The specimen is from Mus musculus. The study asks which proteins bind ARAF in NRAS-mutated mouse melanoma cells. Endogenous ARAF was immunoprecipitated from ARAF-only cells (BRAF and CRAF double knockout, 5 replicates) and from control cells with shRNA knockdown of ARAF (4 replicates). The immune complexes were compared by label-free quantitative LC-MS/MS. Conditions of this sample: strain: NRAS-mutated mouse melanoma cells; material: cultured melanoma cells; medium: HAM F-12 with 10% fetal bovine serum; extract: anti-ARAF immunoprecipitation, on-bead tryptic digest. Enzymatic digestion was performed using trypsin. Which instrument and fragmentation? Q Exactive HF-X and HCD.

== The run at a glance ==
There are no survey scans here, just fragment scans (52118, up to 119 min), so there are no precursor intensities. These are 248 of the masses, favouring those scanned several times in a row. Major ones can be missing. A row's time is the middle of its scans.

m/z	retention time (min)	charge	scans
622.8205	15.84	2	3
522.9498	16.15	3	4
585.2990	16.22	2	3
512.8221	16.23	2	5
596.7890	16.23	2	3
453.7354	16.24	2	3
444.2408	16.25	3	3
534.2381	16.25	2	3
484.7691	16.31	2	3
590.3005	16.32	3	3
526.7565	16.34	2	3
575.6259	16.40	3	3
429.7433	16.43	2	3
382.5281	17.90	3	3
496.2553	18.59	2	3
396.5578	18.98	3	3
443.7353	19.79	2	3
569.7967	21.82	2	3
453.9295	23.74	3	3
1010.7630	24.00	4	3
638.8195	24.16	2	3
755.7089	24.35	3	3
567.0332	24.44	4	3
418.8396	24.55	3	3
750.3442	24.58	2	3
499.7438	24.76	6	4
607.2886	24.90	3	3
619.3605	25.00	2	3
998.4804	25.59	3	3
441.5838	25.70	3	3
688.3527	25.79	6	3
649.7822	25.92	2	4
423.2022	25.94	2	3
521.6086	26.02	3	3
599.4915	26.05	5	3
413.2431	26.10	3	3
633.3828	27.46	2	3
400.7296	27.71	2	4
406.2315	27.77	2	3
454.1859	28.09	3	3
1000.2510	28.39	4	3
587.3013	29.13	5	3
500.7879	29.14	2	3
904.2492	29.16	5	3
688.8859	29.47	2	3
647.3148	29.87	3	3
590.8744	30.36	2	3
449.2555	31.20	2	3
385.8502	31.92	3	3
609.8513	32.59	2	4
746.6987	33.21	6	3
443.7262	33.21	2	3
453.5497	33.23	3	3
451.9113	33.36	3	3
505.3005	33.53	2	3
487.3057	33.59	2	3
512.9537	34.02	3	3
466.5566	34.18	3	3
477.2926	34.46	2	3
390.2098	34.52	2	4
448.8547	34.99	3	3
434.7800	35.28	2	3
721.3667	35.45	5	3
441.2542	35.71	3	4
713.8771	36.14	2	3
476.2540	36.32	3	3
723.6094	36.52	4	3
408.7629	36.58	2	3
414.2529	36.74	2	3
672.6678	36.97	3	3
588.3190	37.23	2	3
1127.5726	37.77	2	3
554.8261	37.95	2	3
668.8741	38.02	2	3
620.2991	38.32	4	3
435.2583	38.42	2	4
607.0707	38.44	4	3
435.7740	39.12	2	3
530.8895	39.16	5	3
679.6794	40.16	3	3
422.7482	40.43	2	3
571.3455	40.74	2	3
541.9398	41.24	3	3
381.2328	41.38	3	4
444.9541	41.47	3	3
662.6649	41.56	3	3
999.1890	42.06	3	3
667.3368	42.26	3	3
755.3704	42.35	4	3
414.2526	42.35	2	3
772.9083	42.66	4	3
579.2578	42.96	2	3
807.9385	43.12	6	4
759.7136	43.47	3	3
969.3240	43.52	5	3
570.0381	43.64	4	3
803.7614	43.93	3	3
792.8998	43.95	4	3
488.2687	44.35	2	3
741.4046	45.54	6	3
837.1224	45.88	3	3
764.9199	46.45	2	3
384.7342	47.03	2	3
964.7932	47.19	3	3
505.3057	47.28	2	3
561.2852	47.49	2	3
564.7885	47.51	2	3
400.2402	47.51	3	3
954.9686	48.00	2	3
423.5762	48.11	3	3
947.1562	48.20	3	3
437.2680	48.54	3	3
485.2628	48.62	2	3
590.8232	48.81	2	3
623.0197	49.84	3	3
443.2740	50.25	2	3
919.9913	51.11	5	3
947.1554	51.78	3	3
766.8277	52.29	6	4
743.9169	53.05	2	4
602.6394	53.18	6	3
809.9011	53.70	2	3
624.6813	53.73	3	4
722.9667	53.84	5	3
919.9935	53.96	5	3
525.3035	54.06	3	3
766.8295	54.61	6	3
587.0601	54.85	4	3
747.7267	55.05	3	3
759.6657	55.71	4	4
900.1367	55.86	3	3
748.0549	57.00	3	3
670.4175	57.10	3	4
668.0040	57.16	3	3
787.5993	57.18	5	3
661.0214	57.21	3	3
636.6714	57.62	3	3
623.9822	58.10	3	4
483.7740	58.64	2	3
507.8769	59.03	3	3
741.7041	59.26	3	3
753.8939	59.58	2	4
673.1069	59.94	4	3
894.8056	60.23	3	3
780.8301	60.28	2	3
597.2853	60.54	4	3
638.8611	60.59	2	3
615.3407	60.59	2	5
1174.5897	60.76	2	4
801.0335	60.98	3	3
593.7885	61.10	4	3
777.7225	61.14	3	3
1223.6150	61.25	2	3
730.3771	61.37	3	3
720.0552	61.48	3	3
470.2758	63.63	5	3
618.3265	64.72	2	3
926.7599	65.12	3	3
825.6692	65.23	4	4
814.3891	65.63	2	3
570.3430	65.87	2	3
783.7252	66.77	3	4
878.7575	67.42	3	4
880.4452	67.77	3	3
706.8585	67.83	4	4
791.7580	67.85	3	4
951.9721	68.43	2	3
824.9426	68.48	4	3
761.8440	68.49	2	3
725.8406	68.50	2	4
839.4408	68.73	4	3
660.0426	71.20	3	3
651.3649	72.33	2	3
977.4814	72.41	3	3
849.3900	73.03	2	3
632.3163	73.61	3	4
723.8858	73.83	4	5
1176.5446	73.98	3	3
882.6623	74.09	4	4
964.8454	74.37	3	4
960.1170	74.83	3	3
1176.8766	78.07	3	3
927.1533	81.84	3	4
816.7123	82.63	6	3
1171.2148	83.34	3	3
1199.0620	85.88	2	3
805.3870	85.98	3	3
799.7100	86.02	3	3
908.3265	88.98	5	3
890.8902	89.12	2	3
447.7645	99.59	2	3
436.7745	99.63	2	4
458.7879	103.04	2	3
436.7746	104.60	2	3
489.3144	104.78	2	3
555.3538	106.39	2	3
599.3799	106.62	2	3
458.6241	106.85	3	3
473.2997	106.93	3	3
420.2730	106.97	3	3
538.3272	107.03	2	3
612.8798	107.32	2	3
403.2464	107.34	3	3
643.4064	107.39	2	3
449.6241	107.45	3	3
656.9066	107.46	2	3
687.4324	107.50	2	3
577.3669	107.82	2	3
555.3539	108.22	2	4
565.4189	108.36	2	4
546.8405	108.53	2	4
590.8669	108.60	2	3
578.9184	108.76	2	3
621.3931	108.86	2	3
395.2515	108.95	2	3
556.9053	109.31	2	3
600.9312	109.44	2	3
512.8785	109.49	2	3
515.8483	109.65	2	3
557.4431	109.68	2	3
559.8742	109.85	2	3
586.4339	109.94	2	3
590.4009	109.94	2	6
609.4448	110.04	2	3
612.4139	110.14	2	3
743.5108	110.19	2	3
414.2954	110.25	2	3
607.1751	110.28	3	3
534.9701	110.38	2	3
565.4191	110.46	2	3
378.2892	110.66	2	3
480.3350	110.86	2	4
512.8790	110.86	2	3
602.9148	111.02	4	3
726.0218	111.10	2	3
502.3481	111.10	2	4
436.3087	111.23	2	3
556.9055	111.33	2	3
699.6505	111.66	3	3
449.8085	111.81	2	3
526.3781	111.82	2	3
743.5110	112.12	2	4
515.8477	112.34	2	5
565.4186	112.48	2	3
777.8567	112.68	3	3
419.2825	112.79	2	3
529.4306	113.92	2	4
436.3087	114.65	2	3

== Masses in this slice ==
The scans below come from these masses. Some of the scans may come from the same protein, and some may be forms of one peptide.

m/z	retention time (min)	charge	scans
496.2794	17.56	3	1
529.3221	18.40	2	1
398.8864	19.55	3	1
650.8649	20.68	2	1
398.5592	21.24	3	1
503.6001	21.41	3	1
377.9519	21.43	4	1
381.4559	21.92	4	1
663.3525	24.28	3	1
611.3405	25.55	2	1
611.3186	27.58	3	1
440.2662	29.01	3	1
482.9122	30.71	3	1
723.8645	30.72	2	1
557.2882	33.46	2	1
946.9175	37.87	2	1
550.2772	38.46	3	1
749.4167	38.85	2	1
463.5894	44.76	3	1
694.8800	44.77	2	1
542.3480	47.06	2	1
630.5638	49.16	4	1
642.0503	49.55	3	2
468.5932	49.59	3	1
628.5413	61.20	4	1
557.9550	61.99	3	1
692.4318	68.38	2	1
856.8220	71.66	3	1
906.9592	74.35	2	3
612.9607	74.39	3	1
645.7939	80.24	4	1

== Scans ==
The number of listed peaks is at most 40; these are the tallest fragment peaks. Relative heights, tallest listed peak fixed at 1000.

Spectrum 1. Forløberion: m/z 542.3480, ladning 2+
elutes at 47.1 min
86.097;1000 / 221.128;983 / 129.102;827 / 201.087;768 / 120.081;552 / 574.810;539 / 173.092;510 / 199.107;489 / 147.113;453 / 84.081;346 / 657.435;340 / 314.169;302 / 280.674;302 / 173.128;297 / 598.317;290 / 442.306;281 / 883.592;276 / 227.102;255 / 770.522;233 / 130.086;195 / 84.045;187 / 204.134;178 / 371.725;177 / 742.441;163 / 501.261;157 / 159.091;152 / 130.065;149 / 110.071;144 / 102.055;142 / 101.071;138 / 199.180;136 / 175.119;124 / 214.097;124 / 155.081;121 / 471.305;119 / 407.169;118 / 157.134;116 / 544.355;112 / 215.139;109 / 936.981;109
Ions assigned:
ion	m/z
imm(E-H2O)	84.045
imm(K-NH3)	84.081
imm(L/I)	86.097
imm(Q)	101.071
imm(E)	102.055
y1-H2O	129.102
y1-NH3	130.086
y1	147.113
a2	173.092
b2	201.087
b3	314.169
y7 2+	442.306
y4	544.355
y5	657.435
y6	770.522
y7	883.592
Interpretation: AELLLRLQK
Confidence: 85%
Alternative assignments: -

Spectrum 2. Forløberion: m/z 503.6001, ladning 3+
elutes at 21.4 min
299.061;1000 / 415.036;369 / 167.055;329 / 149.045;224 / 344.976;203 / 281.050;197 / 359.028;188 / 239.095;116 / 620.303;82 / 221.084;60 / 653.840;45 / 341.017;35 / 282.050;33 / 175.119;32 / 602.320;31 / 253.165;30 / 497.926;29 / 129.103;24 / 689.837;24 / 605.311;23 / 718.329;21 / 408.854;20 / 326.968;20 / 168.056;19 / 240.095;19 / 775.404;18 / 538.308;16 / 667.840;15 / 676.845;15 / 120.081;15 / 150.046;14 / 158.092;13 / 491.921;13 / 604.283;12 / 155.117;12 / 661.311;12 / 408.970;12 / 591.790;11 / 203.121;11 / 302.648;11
Ions assigned:
ion	m/z
y1-NH3	158.092
y1	175.119
b2-NH3	253.165
y6 2+	302.648
p-NH3 3+	497.926
b6	538.308
y13 2+	591.790
b14 2+	602.320
y6	604.283
y14 2+	620.303
y7	661.311
b15 2+	667.840
y15-NH3 2+	689.837
y8	718.329
Interpretation: LRGPGGPRGGPSGGMR
Confidence: 90%
Alternative assignments: -

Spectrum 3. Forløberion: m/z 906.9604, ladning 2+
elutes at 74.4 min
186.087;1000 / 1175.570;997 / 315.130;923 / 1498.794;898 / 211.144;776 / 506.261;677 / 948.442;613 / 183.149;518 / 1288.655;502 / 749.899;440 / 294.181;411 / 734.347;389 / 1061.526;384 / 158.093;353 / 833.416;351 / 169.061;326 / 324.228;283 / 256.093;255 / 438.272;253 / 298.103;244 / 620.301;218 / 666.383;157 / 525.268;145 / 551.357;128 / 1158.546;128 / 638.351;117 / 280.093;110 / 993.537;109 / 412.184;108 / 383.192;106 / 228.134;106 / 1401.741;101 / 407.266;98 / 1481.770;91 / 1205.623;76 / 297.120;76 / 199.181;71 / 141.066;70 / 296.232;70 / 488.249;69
Ions assigned:
ion	m/z
a2	158.093
b2-NH3	169.061
int(PL-CO)	183.149
b2	186.087
int(PL)	211.144
int(IN)	228.134
y2	294.181
b3-H2O	297.120
b3-NH3	298.103
b3	315.130
int(PLI)	324.228
b4	412.184
int(PLIN)	438.272
y4-H2O	488.249
y4	506.261
b5	525.268
int(PLINL)	551.357
y5	620.301
b6	638.351
int(PLINLD)	666.383
y6	734.347
y13 2+	749.899
y7	833.416
y8	948.442
y9	1061.526
y10-NH3	1158.546
y10	1175.570
y11	1288.655
y12	1401.741
y13-NH3	1481.770
y13	1498.794
Interpretation: NAEPLINLDVNNPDFK
Confidence: 99%
Alternative assignments: -

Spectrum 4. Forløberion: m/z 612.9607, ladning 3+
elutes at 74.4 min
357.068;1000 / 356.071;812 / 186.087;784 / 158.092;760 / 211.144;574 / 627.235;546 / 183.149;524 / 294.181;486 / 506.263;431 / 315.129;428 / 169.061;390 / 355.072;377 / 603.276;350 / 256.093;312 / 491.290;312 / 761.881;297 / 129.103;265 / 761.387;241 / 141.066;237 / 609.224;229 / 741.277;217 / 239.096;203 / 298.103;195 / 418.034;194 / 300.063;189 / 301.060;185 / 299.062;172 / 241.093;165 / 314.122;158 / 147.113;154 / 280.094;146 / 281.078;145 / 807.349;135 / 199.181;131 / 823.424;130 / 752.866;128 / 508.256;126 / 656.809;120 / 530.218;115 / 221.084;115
Ions assigned:
ion	m/z
y1-H2O	129.103
y1	147.113
a2	158.092
b2-NH3	169.061
b2	186.087
y2	294.181
b3-NH3	298.103
b3	315.129
y4	506.263
y13 3+	508.256
y5-NH3	603.276
y11 2+	656.809
y13-H2O 2+	752.866
y13 2+	761.881
Interpretation: NAEPLINLDVNNPDFK and an aluminium ion in place of three protons (+23.958 Da), position not fixed by the fragments
Confidence: 40%
Alternative assignments: -

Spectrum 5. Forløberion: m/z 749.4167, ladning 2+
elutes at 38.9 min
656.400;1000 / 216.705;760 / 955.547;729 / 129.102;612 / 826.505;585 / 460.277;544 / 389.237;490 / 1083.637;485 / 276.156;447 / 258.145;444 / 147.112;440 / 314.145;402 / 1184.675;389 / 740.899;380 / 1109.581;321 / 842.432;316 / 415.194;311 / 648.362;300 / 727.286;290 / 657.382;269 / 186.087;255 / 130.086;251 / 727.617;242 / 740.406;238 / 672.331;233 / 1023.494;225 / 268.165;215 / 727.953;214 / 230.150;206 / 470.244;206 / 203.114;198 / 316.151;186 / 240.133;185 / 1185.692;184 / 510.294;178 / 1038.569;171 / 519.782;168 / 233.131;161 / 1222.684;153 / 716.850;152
Ions assigned:
ion	m/z
y1-H2O	129.102
y1-NH3	130.086
y1	147.112
b2	186.087
int(TK)	230.150
y2-H2O	258.145
int(GLP)	268.165
y2	276.156
b3	314.145
y3	389.237
b4	415.194
y4	460.277
b9 2+	470.244
int(PVALE)	510.294
b10 2+	519.782
y12-NH3 2+	648.362
y6	656.400
b6	672.331
p-H2O 2+	740.406
p-NH3 2+	740.899
y8	826.505
b8	842.432
y9	955.547
b10	1038.569
y10	1083.637
b11	1109.581
y11	1184.675
b12	1222.684
Interpretation: ANQTKEGLPVALEK
Confidence: 99%
Alternative assignments: -

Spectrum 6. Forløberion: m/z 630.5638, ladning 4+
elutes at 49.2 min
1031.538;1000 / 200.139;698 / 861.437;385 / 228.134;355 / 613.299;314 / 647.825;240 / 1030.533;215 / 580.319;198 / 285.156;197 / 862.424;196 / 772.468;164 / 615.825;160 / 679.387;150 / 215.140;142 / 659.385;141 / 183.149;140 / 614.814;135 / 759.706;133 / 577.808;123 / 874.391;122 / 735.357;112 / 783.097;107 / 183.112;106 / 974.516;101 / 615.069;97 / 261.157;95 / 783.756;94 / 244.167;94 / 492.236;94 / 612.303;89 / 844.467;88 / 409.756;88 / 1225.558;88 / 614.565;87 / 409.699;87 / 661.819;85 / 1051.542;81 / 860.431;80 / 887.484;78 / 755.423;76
Ions assigned:
ion	m/z
a2	215.140
y2	261.157
b10 2+	613.299
p-CH4SO 4+	614.565
p-CH4SO 4+ isotope	614.814
p-CH4SO 4+ 2nd isotope	615.069
y10-CH4SO 2+	615.825
y10 2+	647.825
y5	659.385
b11 2+	661.819
b12 2+	735.357
b6-H2O	755.423
y18 3+	759.706
y6	772.468
b7	844.467
b14 2+	874.391
y7	887.484
Interpretation: LEQFRVAHEDPM[+15.9949]YDIIRENK
Confidence: 90%
Alternative assignments: -

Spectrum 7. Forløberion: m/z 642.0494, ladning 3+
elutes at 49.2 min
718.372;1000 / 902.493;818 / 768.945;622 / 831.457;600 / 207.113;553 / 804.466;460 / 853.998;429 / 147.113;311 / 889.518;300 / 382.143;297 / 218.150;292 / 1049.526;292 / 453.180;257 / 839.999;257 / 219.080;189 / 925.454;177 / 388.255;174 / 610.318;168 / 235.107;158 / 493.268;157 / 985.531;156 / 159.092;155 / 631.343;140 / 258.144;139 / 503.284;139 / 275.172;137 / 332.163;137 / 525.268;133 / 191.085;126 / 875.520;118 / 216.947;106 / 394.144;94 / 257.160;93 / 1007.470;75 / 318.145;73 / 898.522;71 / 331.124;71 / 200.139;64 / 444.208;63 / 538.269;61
Ions assigned:
ion	m/z
y1	147.113
y2-H2O	200.139
y2	218.150
y4	388.255
y5	503.284
y6	631.343
b13 2+	768.945
b14 2+	804.466
b15 2+	853.998
b16 2+	889.518
Interpretation: AIRILVQERLTQDAVAK
Confidence: 90%
Alternative assignments: -
Probably co-isolated: SFM[+15.9949]ALSQDIQK (2+, m/z 642.32): b2 235.107, y2 275.172, b3 382.143, b4 453.180, y6 718.372, y7 831.457, y8 902.493, y9 1049.526

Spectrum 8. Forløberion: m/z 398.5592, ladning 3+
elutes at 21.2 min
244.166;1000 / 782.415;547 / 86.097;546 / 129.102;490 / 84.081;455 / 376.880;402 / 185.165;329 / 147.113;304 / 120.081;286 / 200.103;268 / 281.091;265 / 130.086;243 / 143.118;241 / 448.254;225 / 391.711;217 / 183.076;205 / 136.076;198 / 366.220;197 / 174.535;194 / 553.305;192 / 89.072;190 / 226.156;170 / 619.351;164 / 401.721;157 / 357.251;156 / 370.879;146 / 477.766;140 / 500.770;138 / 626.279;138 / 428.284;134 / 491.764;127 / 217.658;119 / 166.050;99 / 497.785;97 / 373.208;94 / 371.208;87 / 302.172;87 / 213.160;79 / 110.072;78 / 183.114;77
Ions assigned:
ion	m/z
imm(K-NH3)	84.081
imm(L/I)	86.097
y1-H2O	129.102
y1-NH3	130.086
imm(Y)	136.076
y1	147.113
b2-NH3	183.076
b2	200.103
y6 2+	391.711
y7 2+	448.254
y8 2+	497.785
y9-NH3 2+	553.305
y5	619.351
y6	782.415
Interpretation: AQVIYTRNTK
Confidence: 99%
Alternative assignments: -

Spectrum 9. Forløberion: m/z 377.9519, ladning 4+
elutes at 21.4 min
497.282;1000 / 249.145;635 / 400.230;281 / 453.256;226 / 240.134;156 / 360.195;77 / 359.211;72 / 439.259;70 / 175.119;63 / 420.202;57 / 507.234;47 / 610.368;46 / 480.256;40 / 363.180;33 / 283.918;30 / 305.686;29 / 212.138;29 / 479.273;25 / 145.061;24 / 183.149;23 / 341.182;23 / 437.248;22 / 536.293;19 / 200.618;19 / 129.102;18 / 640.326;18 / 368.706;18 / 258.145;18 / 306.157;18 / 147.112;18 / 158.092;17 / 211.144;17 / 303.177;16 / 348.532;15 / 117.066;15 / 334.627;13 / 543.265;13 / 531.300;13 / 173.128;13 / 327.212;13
Ions assigned:
ion	m/z
y1-NH3	158.092
y1	175.119
y2	306.157
b3	327.212
y3	363.180
y4	420.202
b10 2+	453.256
y5	507.234
b12-H2O 2+	536.293
y12 2+	543.265
Interpretation: LRGPGGPRGGPSGGMR
Confidence: 99%
Alternative assignments: -
Probably co-isolated: GSLPPQR (2+, m/z 377.71): b2 145.061, b3 258.145, y2 303.177, y3 400.230, y4 497.282, y5 610.368

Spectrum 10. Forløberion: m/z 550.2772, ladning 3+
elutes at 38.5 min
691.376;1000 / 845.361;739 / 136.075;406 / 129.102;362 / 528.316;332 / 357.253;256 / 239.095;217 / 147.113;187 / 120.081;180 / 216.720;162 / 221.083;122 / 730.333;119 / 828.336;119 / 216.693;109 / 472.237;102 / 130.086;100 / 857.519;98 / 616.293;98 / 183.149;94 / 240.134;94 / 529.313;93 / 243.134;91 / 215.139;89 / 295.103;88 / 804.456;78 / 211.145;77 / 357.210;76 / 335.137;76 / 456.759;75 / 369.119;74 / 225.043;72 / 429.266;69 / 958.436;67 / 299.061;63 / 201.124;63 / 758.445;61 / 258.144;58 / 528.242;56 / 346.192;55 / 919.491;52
Ions assigned:
ion	m/z
y1-H2O	129.102
y1-NH3	130.086
imm(Y)	136.075
y1	147.113
int(PI-CO)	183.149
int(PI)	211.145
b2-H2O	240.134
b2	258.144
int(YGN)	335.137
y6 2+	346.192
b3	357.210
y3	357.253
b4	472.237
y5	528.316
b6	616.293
y6	691.376
b7	730.333
y7	804.456
b8-NH3	828.336
b8	845.361
y8	919.491
b9	958.436
Interpretation: KEVDSGNDIYGNPIK
Confidence: 99%
Alternative assignments: -

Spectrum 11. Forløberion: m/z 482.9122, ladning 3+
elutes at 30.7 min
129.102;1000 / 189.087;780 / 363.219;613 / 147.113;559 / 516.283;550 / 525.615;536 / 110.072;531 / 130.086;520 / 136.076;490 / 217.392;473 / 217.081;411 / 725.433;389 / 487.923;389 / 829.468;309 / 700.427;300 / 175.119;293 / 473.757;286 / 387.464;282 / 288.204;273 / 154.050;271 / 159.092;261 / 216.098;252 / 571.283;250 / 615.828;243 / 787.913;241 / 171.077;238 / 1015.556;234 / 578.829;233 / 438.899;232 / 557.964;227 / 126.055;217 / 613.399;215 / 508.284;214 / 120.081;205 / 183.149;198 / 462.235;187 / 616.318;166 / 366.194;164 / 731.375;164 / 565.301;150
Ions assigned:
ion	m/z
y1-H2O	129.102
y1-NH3	130.086
y1	147.113
imm(W)	159.092
a2	189.087
b2	217.081
y8 2+	508.284
y9 2+	565.301
y5	613.399
y10 2+	615.828
y6	700.427
y7	829.468
y8	1015.556
Interpretation: SETNWESPKQIK
Confidence: 99%
Alternative assignments: -

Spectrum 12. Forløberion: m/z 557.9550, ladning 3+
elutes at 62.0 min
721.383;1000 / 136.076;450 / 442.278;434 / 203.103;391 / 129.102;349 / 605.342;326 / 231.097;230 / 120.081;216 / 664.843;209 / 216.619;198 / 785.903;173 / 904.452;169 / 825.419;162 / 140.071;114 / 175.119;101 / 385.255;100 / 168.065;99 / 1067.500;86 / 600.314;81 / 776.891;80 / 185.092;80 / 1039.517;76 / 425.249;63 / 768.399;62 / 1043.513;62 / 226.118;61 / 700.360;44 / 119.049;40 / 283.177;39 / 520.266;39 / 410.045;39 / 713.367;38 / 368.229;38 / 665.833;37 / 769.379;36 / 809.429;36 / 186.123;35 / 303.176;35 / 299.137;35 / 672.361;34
Ions assigned:
ion	m/z
imm(F)	120.081
imm(Y)	136.076
y1	175.119
a2	203.103
b2	231.097
y5 2+	303.176
y3-NH3	368.229
y3	385.255
y4-NH3	425.249
y4	442.278
y10 2+	600.314
y5	605.342
y11 2+	664.843
b6	700.360
y12 2+	721.383
y6	768.399
y13-H2O 2+	776.891
y13 2+	785.903
y7	825.419
b8	904.452
a9	1039.517
y9	1043.513
b9	1067.500
Interpretation: TELERAFGYYGPLR
Confidence: 99%
Alternative assignments: -

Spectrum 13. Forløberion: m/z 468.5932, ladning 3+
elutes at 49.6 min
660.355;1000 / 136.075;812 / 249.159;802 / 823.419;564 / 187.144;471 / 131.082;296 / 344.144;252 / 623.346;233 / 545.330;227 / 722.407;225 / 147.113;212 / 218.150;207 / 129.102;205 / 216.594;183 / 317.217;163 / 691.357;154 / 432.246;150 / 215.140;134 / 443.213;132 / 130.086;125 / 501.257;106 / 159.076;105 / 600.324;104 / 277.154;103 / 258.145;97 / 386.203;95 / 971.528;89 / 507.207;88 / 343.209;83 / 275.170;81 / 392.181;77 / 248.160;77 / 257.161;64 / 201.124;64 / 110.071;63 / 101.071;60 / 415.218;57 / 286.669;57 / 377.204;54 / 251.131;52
Ions assigned:
ion	m/z
imm(Q)	101.071
y1-H2O	129.102
y1-NH3	130.086
a2	131.082
y1	147.113
b2	159.076
b4 2+	251.131
y2-H2O	257.161
y2-NH3	258.145
y2	275.170
y3-H2O	386.203
b4	501.257
b5	600.324
y10 2+	623.346
y6	691.357
Interpretation: SAWRVISSIEQK
Confidence: 99%
Alternative assignments: -
Probably co-isolated: LYDIDVAK (2+, m/z 468.76): y2 218.150, b2 277.154, y3 317.217, b3 392.181, y4 432.246, y5 545.330, y6 660.355, y7 823.419

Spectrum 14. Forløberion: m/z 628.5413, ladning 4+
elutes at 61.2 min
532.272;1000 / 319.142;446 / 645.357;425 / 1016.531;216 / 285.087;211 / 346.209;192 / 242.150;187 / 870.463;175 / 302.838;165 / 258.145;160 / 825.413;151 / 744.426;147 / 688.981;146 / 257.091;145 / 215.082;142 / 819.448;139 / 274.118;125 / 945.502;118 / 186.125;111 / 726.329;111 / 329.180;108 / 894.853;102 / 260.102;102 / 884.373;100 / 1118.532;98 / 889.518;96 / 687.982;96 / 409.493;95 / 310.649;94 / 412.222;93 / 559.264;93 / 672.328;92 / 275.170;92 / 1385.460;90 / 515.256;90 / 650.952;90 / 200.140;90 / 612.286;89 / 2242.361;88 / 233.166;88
Ions assigned: none made
Interpretation: unassigned

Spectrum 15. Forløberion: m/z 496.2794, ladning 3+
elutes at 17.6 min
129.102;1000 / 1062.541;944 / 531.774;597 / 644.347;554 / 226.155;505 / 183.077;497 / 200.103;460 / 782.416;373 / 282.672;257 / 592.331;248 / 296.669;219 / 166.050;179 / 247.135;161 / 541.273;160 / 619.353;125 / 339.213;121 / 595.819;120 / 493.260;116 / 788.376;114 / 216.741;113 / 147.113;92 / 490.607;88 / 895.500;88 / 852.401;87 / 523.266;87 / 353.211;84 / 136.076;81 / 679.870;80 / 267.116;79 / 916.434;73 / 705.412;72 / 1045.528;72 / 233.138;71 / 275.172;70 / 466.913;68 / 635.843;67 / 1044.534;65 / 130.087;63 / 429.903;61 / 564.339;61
Relative to scan 8, the neutral mass is about 293.16 Da heavier. Shared peaks include that scan's y1, y5 and y6. Shifted by that mass: scan 8's b2 to 493.260 (b4 here).
Ions assigned:
ion	m/z
y1-H2O	129.102
y1-NH3	130.087
imm(Y)	136.076
y1	147.113
b4 2+	247.135
b5 2+	296.669
b6 2+	353.211
p-NH3 3+	490.607
b4	493.260
a5	564.339
b5	592.331
y5	619.353
b6	705.412
y6	782.416
y7	895.500
Interpretation: HRAQVIYTRNTK
Confidence: 90%
Alternative assignments: -

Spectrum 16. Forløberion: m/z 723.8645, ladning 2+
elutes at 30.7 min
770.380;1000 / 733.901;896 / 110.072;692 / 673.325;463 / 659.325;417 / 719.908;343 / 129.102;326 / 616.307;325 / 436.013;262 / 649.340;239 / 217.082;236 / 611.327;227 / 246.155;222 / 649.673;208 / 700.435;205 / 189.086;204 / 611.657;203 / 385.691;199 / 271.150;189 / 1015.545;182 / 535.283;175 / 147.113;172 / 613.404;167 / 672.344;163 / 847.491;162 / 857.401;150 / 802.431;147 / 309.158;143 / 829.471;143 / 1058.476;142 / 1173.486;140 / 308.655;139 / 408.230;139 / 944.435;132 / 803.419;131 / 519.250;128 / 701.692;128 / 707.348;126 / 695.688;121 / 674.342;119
The same neutral mass as scan 11, in a different charge state and at about the same time. The peaks in common include that scan's b2, y1, y5, y6 and y7.
Ions assigned:
ion	m/z
y1-H2O	129.102
y1	147.113
a2	189.086
b2	217.082
y5	613.404
y6	700.435
y7	829.471
Interpretation: SETNWESPKQIK
Confidence: 90%
Alternative assignments: -
Probably co-isolated: GGRPGLSSLPPRGPHHLDNSSPGPGSEAR (4+, m/z 723.12): y2 246.155, b3 271.150, y5 519.250, y6 616.307, y7 673.325, y8 770.380

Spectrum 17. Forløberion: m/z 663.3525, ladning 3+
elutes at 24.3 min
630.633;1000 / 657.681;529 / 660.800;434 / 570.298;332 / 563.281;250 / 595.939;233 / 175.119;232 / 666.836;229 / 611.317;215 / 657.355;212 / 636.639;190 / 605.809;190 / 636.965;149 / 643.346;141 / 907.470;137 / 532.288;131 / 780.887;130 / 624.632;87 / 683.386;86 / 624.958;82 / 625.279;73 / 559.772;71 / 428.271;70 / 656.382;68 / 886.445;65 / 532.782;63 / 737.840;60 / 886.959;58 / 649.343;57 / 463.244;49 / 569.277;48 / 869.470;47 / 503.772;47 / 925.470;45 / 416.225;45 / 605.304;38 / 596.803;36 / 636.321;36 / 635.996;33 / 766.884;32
Ions assigned:
ion	m/z
y1	175.119
y3	428.271
y8 2+	463.244
b10 2+	532.288
y5	656.382
p-H2O 3+	657.355
p-NH3 3+	657.681
b13 2+	666.836
b15 2+	780.887
b17 2+	907.470
y8	925.470
Interpretation: GPRPIREAGEPGDVEPRR
Confidence: 60%
Alternative assignments: -

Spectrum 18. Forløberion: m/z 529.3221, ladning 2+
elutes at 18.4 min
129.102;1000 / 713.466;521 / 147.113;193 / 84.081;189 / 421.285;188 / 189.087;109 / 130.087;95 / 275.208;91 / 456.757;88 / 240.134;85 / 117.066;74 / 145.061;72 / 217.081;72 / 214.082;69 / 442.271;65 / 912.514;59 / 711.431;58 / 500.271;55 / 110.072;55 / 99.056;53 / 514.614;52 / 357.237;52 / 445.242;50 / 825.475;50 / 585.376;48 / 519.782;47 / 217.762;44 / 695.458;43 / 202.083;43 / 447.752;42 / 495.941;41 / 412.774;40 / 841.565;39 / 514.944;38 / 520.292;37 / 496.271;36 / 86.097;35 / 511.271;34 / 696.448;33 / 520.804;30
Ions assigned:
ion	m/z
imm(K-NH3)	84.081
imm(L/I)	86.097
y1-H2O	129.102
y1-NH3	130.087
y1	147.113
a2	189.087
b2	217.081
y6 2+	357.237
y7-NH3 2+	412.774
y7 2+	421.285
b8-NH3 2+	447.752
p-NH3 2+	520.804
y6-H2O	695.458
y6	713.466
y7	841.565
Interpretation: SEKPLRSIK
Confidence: 90%
Alternative assignments: -

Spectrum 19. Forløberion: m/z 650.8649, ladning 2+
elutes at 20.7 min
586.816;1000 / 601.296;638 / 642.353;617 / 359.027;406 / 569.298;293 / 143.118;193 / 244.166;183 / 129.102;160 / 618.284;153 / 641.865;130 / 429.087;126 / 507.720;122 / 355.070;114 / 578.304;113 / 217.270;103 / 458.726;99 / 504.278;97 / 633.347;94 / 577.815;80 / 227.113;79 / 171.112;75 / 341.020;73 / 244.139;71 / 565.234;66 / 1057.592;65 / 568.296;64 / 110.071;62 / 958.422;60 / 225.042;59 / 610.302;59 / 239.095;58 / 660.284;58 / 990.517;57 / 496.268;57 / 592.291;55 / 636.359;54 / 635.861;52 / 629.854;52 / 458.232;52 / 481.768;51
Ions assigned:
ion	m/z
imm(H)	110.071
y1-H2O	129.102
b2-NH3	227.113
b2	244.139
b9 2+	504.278
b10-NH3 2+	569.298
b10 2+	577.815
p-H2O 2+	641.865
p-NH3 2+	642.353
b9-NH3	990.517
y9	1057.592
Interpretation: SRGSNLRVHFK
Confidence: 90%
Alternative assignments: -

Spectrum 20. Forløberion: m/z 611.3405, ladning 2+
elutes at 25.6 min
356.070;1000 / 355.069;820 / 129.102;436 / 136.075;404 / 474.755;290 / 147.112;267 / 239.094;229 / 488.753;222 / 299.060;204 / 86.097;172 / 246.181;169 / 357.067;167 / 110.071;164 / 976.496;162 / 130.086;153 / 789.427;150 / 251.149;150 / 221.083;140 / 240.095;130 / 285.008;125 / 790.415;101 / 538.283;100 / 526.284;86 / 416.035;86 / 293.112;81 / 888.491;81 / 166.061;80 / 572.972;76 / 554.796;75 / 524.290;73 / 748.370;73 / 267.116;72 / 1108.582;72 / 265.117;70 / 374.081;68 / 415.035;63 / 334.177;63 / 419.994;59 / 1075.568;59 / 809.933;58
Ions assigned:
ion	m/z
imm(L/I)	86.097
imm(H)	110.071
y1-H2O	129.102
y1-NH3	130.086
imm(Y)	136.075
y1	147.112
y2	246.181
b3	334.177
b8 2+	488.753
y8 2+	526.284
b9 2+	538.283
y9 2+	554.796
y6	789.427
y7	888.491
b8	976.496
b9	1075.568
y9	1108.582
Interpretation: LGYVSRYHVK
Confidence: 99%
Alternative assignments: -

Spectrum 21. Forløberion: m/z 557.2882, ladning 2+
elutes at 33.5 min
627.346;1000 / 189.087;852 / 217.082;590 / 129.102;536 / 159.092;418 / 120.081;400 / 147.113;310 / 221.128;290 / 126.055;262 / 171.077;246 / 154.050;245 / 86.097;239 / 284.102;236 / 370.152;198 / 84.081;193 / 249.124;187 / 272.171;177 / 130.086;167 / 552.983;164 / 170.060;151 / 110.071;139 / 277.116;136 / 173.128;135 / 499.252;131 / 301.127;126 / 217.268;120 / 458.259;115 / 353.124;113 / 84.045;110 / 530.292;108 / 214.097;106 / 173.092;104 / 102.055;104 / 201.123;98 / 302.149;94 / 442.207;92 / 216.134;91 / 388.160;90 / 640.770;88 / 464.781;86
Ions assigned:
ion	m/z
imm(K-NH3)	84.081
y1-H2O	129.102
y1-NH3	130.086
y1	147.113
imm(W)	159.092
b2-NH3	284.102
b2	301.127
b3-H2O	370.152
b3	388.160
y6	530.292
y7	627.346
Interpretation: WNSVPPASAGK
Confidence: 99%
Alternative assignments: -

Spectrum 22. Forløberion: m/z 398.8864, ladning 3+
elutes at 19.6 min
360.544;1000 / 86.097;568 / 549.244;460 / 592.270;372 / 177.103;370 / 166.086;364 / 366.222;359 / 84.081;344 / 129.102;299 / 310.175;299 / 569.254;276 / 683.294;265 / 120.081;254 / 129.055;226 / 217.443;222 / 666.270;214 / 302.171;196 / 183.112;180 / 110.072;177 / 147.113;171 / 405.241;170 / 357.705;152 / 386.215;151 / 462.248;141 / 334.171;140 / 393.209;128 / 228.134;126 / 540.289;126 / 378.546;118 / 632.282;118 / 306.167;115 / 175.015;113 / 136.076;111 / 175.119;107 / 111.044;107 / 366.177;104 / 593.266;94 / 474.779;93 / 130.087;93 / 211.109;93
Ions assigned:
ion	m/z
imm(L/I)	86.097
y1	175.119
y10 3+	360.544
y4	386.215
p-NH3 3+	393.209
y8 2+	405.241
b9 2+	462.248
y9-NH3 2+	474.779
y6	540.289
Interpretation: DNRLRGPGGPR
Confidence: 99%
Alternative assignments: -

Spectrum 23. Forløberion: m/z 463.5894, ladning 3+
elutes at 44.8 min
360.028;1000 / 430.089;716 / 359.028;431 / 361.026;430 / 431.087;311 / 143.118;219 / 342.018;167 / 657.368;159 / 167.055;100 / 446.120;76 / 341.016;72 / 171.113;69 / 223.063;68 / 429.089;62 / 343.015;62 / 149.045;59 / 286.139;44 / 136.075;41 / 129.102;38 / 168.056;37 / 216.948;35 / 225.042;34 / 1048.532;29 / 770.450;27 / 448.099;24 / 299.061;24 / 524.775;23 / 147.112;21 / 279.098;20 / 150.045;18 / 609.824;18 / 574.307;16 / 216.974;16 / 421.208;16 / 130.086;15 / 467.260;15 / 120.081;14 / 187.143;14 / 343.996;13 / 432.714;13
Ions assigned:
ion	m/z
y1-H2O	129.102
y1-NH3	130.086
imm(Y)	136.075
a2	143.118
y1	147.112
b2	171.113
y7 2+	467.260
y8 2+	524.775
y9 2+	574.307
y10 2+	609.824
y5	657.368
y6	770.450
y8	1048.532
Interpretation: GIAVDYLPERQK
Confidence: 90%
Alternative assignments: -

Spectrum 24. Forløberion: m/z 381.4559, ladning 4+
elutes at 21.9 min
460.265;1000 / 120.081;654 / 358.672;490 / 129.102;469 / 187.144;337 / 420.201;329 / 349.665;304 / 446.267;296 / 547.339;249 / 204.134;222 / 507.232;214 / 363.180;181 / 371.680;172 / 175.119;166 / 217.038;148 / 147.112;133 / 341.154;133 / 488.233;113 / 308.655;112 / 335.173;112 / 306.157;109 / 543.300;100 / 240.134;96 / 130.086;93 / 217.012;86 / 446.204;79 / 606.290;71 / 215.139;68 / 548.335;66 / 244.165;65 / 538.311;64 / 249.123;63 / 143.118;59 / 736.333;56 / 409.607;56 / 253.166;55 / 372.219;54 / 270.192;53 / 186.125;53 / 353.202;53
Against scan 9, the neutral mass is about 14.02 Da heavier. Recurring here: scan 9's y1, y2, y3, y4 and y5. Moved by the same mass, divided by the ion's charge: that scan's b10 2+ to 460.265.
Ions assigned:
ion	m/z
y1	175.119
b2-NH3	253.166
b2	270.192
y2	306.157
y3	363.180
y4	420.201
b10 2+	460.265
y5	507.232
b6	538.311
b12-H2O 2+	543.300
Interpretation: LRGPGGPR[+14.0157]GGPSGGMR
Confidence: 85%
Alternative assignments: -

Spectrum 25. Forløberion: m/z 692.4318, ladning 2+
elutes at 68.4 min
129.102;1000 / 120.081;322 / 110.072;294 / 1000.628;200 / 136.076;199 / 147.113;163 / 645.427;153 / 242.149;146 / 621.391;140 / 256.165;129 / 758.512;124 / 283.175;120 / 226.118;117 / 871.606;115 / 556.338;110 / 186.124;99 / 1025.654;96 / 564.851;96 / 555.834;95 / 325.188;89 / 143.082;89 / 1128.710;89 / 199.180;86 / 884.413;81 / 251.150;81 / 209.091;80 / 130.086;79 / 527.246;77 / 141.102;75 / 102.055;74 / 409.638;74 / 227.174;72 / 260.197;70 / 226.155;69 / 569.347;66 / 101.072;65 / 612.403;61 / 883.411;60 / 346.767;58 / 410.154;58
Ions assigned:
ion	m/z
imm(Q)	101.072
imm(E)	102.055
y1-H2O	129.102
y1-NH3	130.086
b2	143.082
y1	147.113
b3	256.165
y2	260.197
y10-NH3 2+	556.338
y10 2+	564.851
y11 2+	621.391
y6	645.427
y7	758.512
y8	871.606
y9	1000.628
y10	1128.710
Interpretation: AALQELLSKGLIK
Confidence: 99%
Alternative assignments: -

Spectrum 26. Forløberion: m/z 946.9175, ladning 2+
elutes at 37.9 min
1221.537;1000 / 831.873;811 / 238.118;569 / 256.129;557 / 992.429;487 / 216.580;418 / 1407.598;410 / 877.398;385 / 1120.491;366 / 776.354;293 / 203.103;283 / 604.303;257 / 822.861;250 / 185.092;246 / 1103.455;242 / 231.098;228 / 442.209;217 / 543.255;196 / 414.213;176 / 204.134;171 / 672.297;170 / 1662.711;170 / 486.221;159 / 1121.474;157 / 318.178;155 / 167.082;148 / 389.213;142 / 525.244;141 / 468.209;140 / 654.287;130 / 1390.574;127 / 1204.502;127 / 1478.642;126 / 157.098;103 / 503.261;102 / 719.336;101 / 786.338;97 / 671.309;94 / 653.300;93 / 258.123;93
Ions assigned:
ion	m/z
int(PS-CO)	157.098
int(PS-H2O)	167.082
int(PS)	185.092
a2	203.103
y2	204.134
b2	231.098
int(PSA-H2O)	238.118
int(PSA)	256.129
int(AW)	258.123
y3	318.178
y4	389.213
int(PSAW)	442.209
b5-H2O	468.209
b5	486.221
y5	503.261
int(PSAWT)	543.255
y6	604.303
b6-H2O	654.287
b6	672.297
y7	719.336
y8	776.354
y16-H2O 2+	822.861
y16 2+	831.873
y9	877.398
y10	992.429
y11-NH3	1103.455
y11	1120.491
y12-NH3	1204.502
y12	1221.537
b13	1390.574
y13	1407.598
y14	1478.642
y16	1662.711
Interpretation: TEPSAWTQDTGDTNANGK
Confidence: 99%
Alternative assignments: -

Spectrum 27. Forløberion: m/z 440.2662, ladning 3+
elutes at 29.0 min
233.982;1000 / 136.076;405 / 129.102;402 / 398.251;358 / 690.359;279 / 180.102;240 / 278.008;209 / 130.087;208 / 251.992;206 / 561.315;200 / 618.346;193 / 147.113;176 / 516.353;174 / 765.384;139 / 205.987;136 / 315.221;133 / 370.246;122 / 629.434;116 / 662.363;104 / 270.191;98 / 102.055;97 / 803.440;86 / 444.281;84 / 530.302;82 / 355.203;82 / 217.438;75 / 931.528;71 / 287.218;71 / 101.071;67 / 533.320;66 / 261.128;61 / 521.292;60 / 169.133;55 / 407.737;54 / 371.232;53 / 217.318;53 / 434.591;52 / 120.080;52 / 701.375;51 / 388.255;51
Ions assigned:
ion	m/z
imm(Q)	101.071
imm(E)	102.055
y1-H2O	129.102
y1-NH3	130.087
imm(Y)	136.076
y1	147.113
b2	270.191
y5 2+	315.221
y3-H2O	370.246
y3-NH3	371.232
y3	388.255
b3	398.251
p-NH3 3+	434.591
y4	516.353
b8-H2O 2+	521.292
b8 2+	530.302
a4	533.320
b4	561.315
y5	629.434
a5	662.363
b5	690.359
b6	803.440
b7	931.528
Interpretation: RIQYEIKQIK
Confidence: 99%
Alternative assignments: -

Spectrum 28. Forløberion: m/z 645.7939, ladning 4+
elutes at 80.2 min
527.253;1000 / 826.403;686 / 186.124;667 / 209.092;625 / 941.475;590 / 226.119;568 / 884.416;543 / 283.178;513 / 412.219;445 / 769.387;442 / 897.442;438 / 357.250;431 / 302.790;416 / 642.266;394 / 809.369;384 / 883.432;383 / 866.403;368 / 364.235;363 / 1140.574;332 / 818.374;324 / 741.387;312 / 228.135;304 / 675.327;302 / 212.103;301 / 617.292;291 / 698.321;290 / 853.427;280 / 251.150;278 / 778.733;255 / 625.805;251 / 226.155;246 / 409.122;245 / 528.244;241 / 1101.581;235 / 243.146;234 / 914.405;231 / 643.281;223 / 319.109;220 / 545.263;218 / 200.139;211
Ions assigned: none made
Interpretation: none found

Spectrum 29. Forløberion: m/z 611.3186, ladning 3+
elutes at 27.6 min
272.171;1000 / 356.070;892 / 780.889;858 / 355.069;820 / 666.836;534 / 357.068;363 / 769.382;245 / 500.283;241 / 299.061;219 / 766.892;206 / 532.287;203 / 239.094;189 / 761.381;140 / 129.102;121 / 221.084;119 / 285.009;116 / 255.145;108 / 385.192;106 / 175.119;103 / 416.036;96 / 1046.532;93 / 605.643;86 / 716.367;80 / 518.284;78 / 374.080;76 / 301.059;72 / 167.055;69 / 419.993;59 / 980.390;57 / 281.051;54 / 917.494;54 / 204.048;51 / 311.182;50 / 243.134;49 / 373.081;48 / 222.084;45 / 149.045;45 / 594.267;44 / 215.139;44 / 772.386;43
Ions assigned:
ion	m/z
y1	175.119
y2-NH3	255.145
y2	272.171
b3	311.182
y7 2+	385.192
y4	500.283
b10 2+	532.287
p-NH3 3+	605.643
b13 2+	666.836
b14 2+	716.367
y14 2+	761.381
y7	769.382
b15-NH3 2+	772.386
b15 2+	780.889
b9-NH3	917.494
b10-NH3	1046.532
Interpretation: GPRPIREAGEPGDVEPR
Confidence: 90%
Alternative assignments: -

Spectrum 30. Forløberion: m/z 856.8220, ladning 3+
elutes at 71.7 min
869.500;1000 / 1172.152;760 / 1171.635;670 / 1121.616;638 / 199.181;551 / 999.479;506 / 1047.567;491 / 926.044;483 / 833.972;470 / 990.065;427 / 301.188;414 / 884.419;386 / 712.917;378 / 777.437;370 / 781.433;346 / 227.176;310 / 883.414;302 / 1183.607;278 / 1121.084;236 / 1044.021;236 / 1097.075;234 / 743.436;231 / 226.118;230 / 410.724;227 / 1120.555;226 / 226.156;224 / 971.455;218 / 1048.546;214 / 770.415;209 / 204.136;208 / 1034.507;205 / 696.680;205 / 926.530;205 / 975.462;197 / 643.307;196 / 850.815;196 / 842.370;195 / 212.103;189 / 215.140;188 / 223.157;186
Ions assigned:
ion	m/z
a2	199.181
b2	227.176
y14 2+	712.917
y15 2+	777.437
y22 3+	781.433
y16 2+	833.972
p-H2O 3+	850.815
y17 2+	869.500
y18 2+	926.044
y19 2+	990.065
y20 2+	1047.567
y22 2+	1171.635
Interpretation: ILTFDQLALESPKGRGTVLLSGPR
Confidence: 90%
Alternative assignments: -

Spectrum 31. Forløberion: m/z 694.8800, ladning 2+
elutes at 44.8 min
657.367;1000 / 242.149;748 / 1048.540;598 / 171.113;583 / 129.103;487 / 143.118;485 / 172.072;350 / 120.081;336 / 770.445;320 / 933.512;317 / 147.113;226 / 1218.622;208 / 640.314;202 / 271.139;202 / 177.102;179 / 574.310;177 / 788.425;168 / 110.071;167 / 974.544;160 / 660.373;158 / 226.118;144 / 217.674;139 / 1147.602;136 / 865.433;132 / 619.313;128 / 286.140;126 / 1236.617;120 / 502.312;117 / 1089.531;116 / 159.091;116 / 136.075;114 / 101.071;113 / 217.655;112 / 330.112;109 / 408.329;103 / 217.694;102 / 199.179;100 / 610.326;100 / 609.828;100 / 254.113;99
Same neutral mass as scan 23, at another charge and at about the same time. Recurring here: that scan's b2, y1, y5, y6, y8, y9 2+ and y10 2+.
Ions assigned:
ion	m/z
imm(Q)	101.071
y1-H2O	129.103
imm(Y)	136.075
a2	143.118
y1	147.113
b2	171.113
b3	242.149
int(AVD)	286.140
y9 2+	574.310
y10 2+	609.828
y10 2+ isotope	610.326
b6	619.313
y5	657.367
y6	770.445
y7	933.512
y8	1048.540
y9	1147.602
Interpretation: GIAVDYLPERQK
Confidence: 99%
Alternative assignments: -

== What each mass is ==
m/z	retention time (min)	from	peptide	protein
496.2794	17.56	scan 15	HRAQVIYTRNTK	Rps25
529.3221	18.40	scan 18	SEKPLRSIK	Eif3d
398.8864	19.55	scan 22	DNRLRGPGGPR	G3bp1
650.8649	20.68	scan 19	SRGSNLRVHFK	Rpl17
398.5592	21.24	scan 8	AQVIYTRNTK	Rps25
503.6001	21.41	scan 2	LRGPGGPRGGPSGGMR	G3bp1
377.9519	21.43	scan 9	LRGPGGPRGGPSGGMR	G3bp1
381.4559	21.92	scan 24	LRGPGGPR[+14.0157]GGPSGGMR	G3bp1
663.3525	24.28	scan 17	GPRPIREAGEPGDVEPRR (uncertain)	G3bp1, if the peptide is right
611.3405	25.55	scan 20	LGYVSRYHVK	Eif3d
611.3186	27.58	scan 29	GPRPIREAGEPGDVEPR	G3bp1
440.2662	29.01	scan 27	RIQYEIKQIK	Timp2
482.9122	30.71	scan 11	SETNWESPKQIK	Mtdh
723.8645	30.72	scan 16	SETNWESPKQIK	Mtdh
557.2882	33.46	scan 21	WNSVPPASAGK	Mtdh
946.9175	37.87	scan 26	TEPSAWTQDTGDTNANGK	Mtdh
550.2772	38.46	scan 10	KEVDSGNDIYGNPIK	Timp2
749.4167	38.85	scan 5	ANQTKEGLPVALEK	RTRAF
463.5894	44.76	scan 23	GIAVDYLPERQK	P4ha1
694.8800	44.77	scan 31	GIAVDYLPERQK	P4ha1
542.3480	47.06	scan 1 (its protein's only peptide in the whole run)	AELLLRLQK	Ell (rests on one peptide)
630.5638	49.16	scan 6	LEQFRVAHEDPM[+15.9949]YDIIRENK	rp9
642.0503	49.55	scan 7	AIRILVQERLTQDAVAK	RTRAF
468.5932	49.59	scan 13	SAWRVISSIEQK	Ywhaq
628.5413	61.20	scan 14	unknown	-
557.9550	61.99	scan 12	TELERAFGYYGPLR	Srsf3
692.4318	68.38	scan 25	AALQELLSKGLIK	Rps25
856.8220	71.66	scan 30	ILTFDQLALESPKGRGTVLLSGPR	Rpl18
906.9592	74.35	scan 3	NAEPLINLDVNNPDFK	RTRAF
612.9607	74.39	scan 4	NAEPLINLDVNNPDFK with an aluminium ion in place of three protons (+23.958 Da) (unlocalised) (only a guess)	RTRAF, if the peptide is right
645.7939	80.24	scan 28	unknown	-

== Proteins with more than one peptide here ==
- Scans 2, 9, 22, 24 and 29: 3 peptides of Ras GTPase-activating protein-binding protein 1 (G3bp1, P97855). These scans cover residues 313-329 and 423-441 of its 465 residues. Scan 17 may belong here too.
- Scans 3, 5 and 7: 3 peptides of RNA transcription, translation and transport factor protein (RTRAF, Q9CQE8). These scans cover residues 116-131 and 155-185 of its 244 residues. Scan 4 may belong here too.
- Scans 8, 15 and 25: 3 peptides of Small ribosomal subunit protein eS25 (Rps25, P62852). These scans cover residues 86-98 and 103-114 of its 125 residues.
- Scans 10 and 27: 2 peptides of Metalloproteinase inhibitor 2 (Timp2, P25785). These scans cover residues 53-77 of its 220 residues.
- Scans 11, 16, 21 and 26: 3 peptides of Protein LYRIC (Mtdh, Q80WJ7). These scans cover residues 301-311, 314-331 and 559-570 of its 579 residues.
- Scans 18 and 20: 2 peptides of Eukaryotic translation initiation factor 3 subunit D (Eif3d, O70194). These scans cover residues 213-221 and 449-458 of its 548 residues.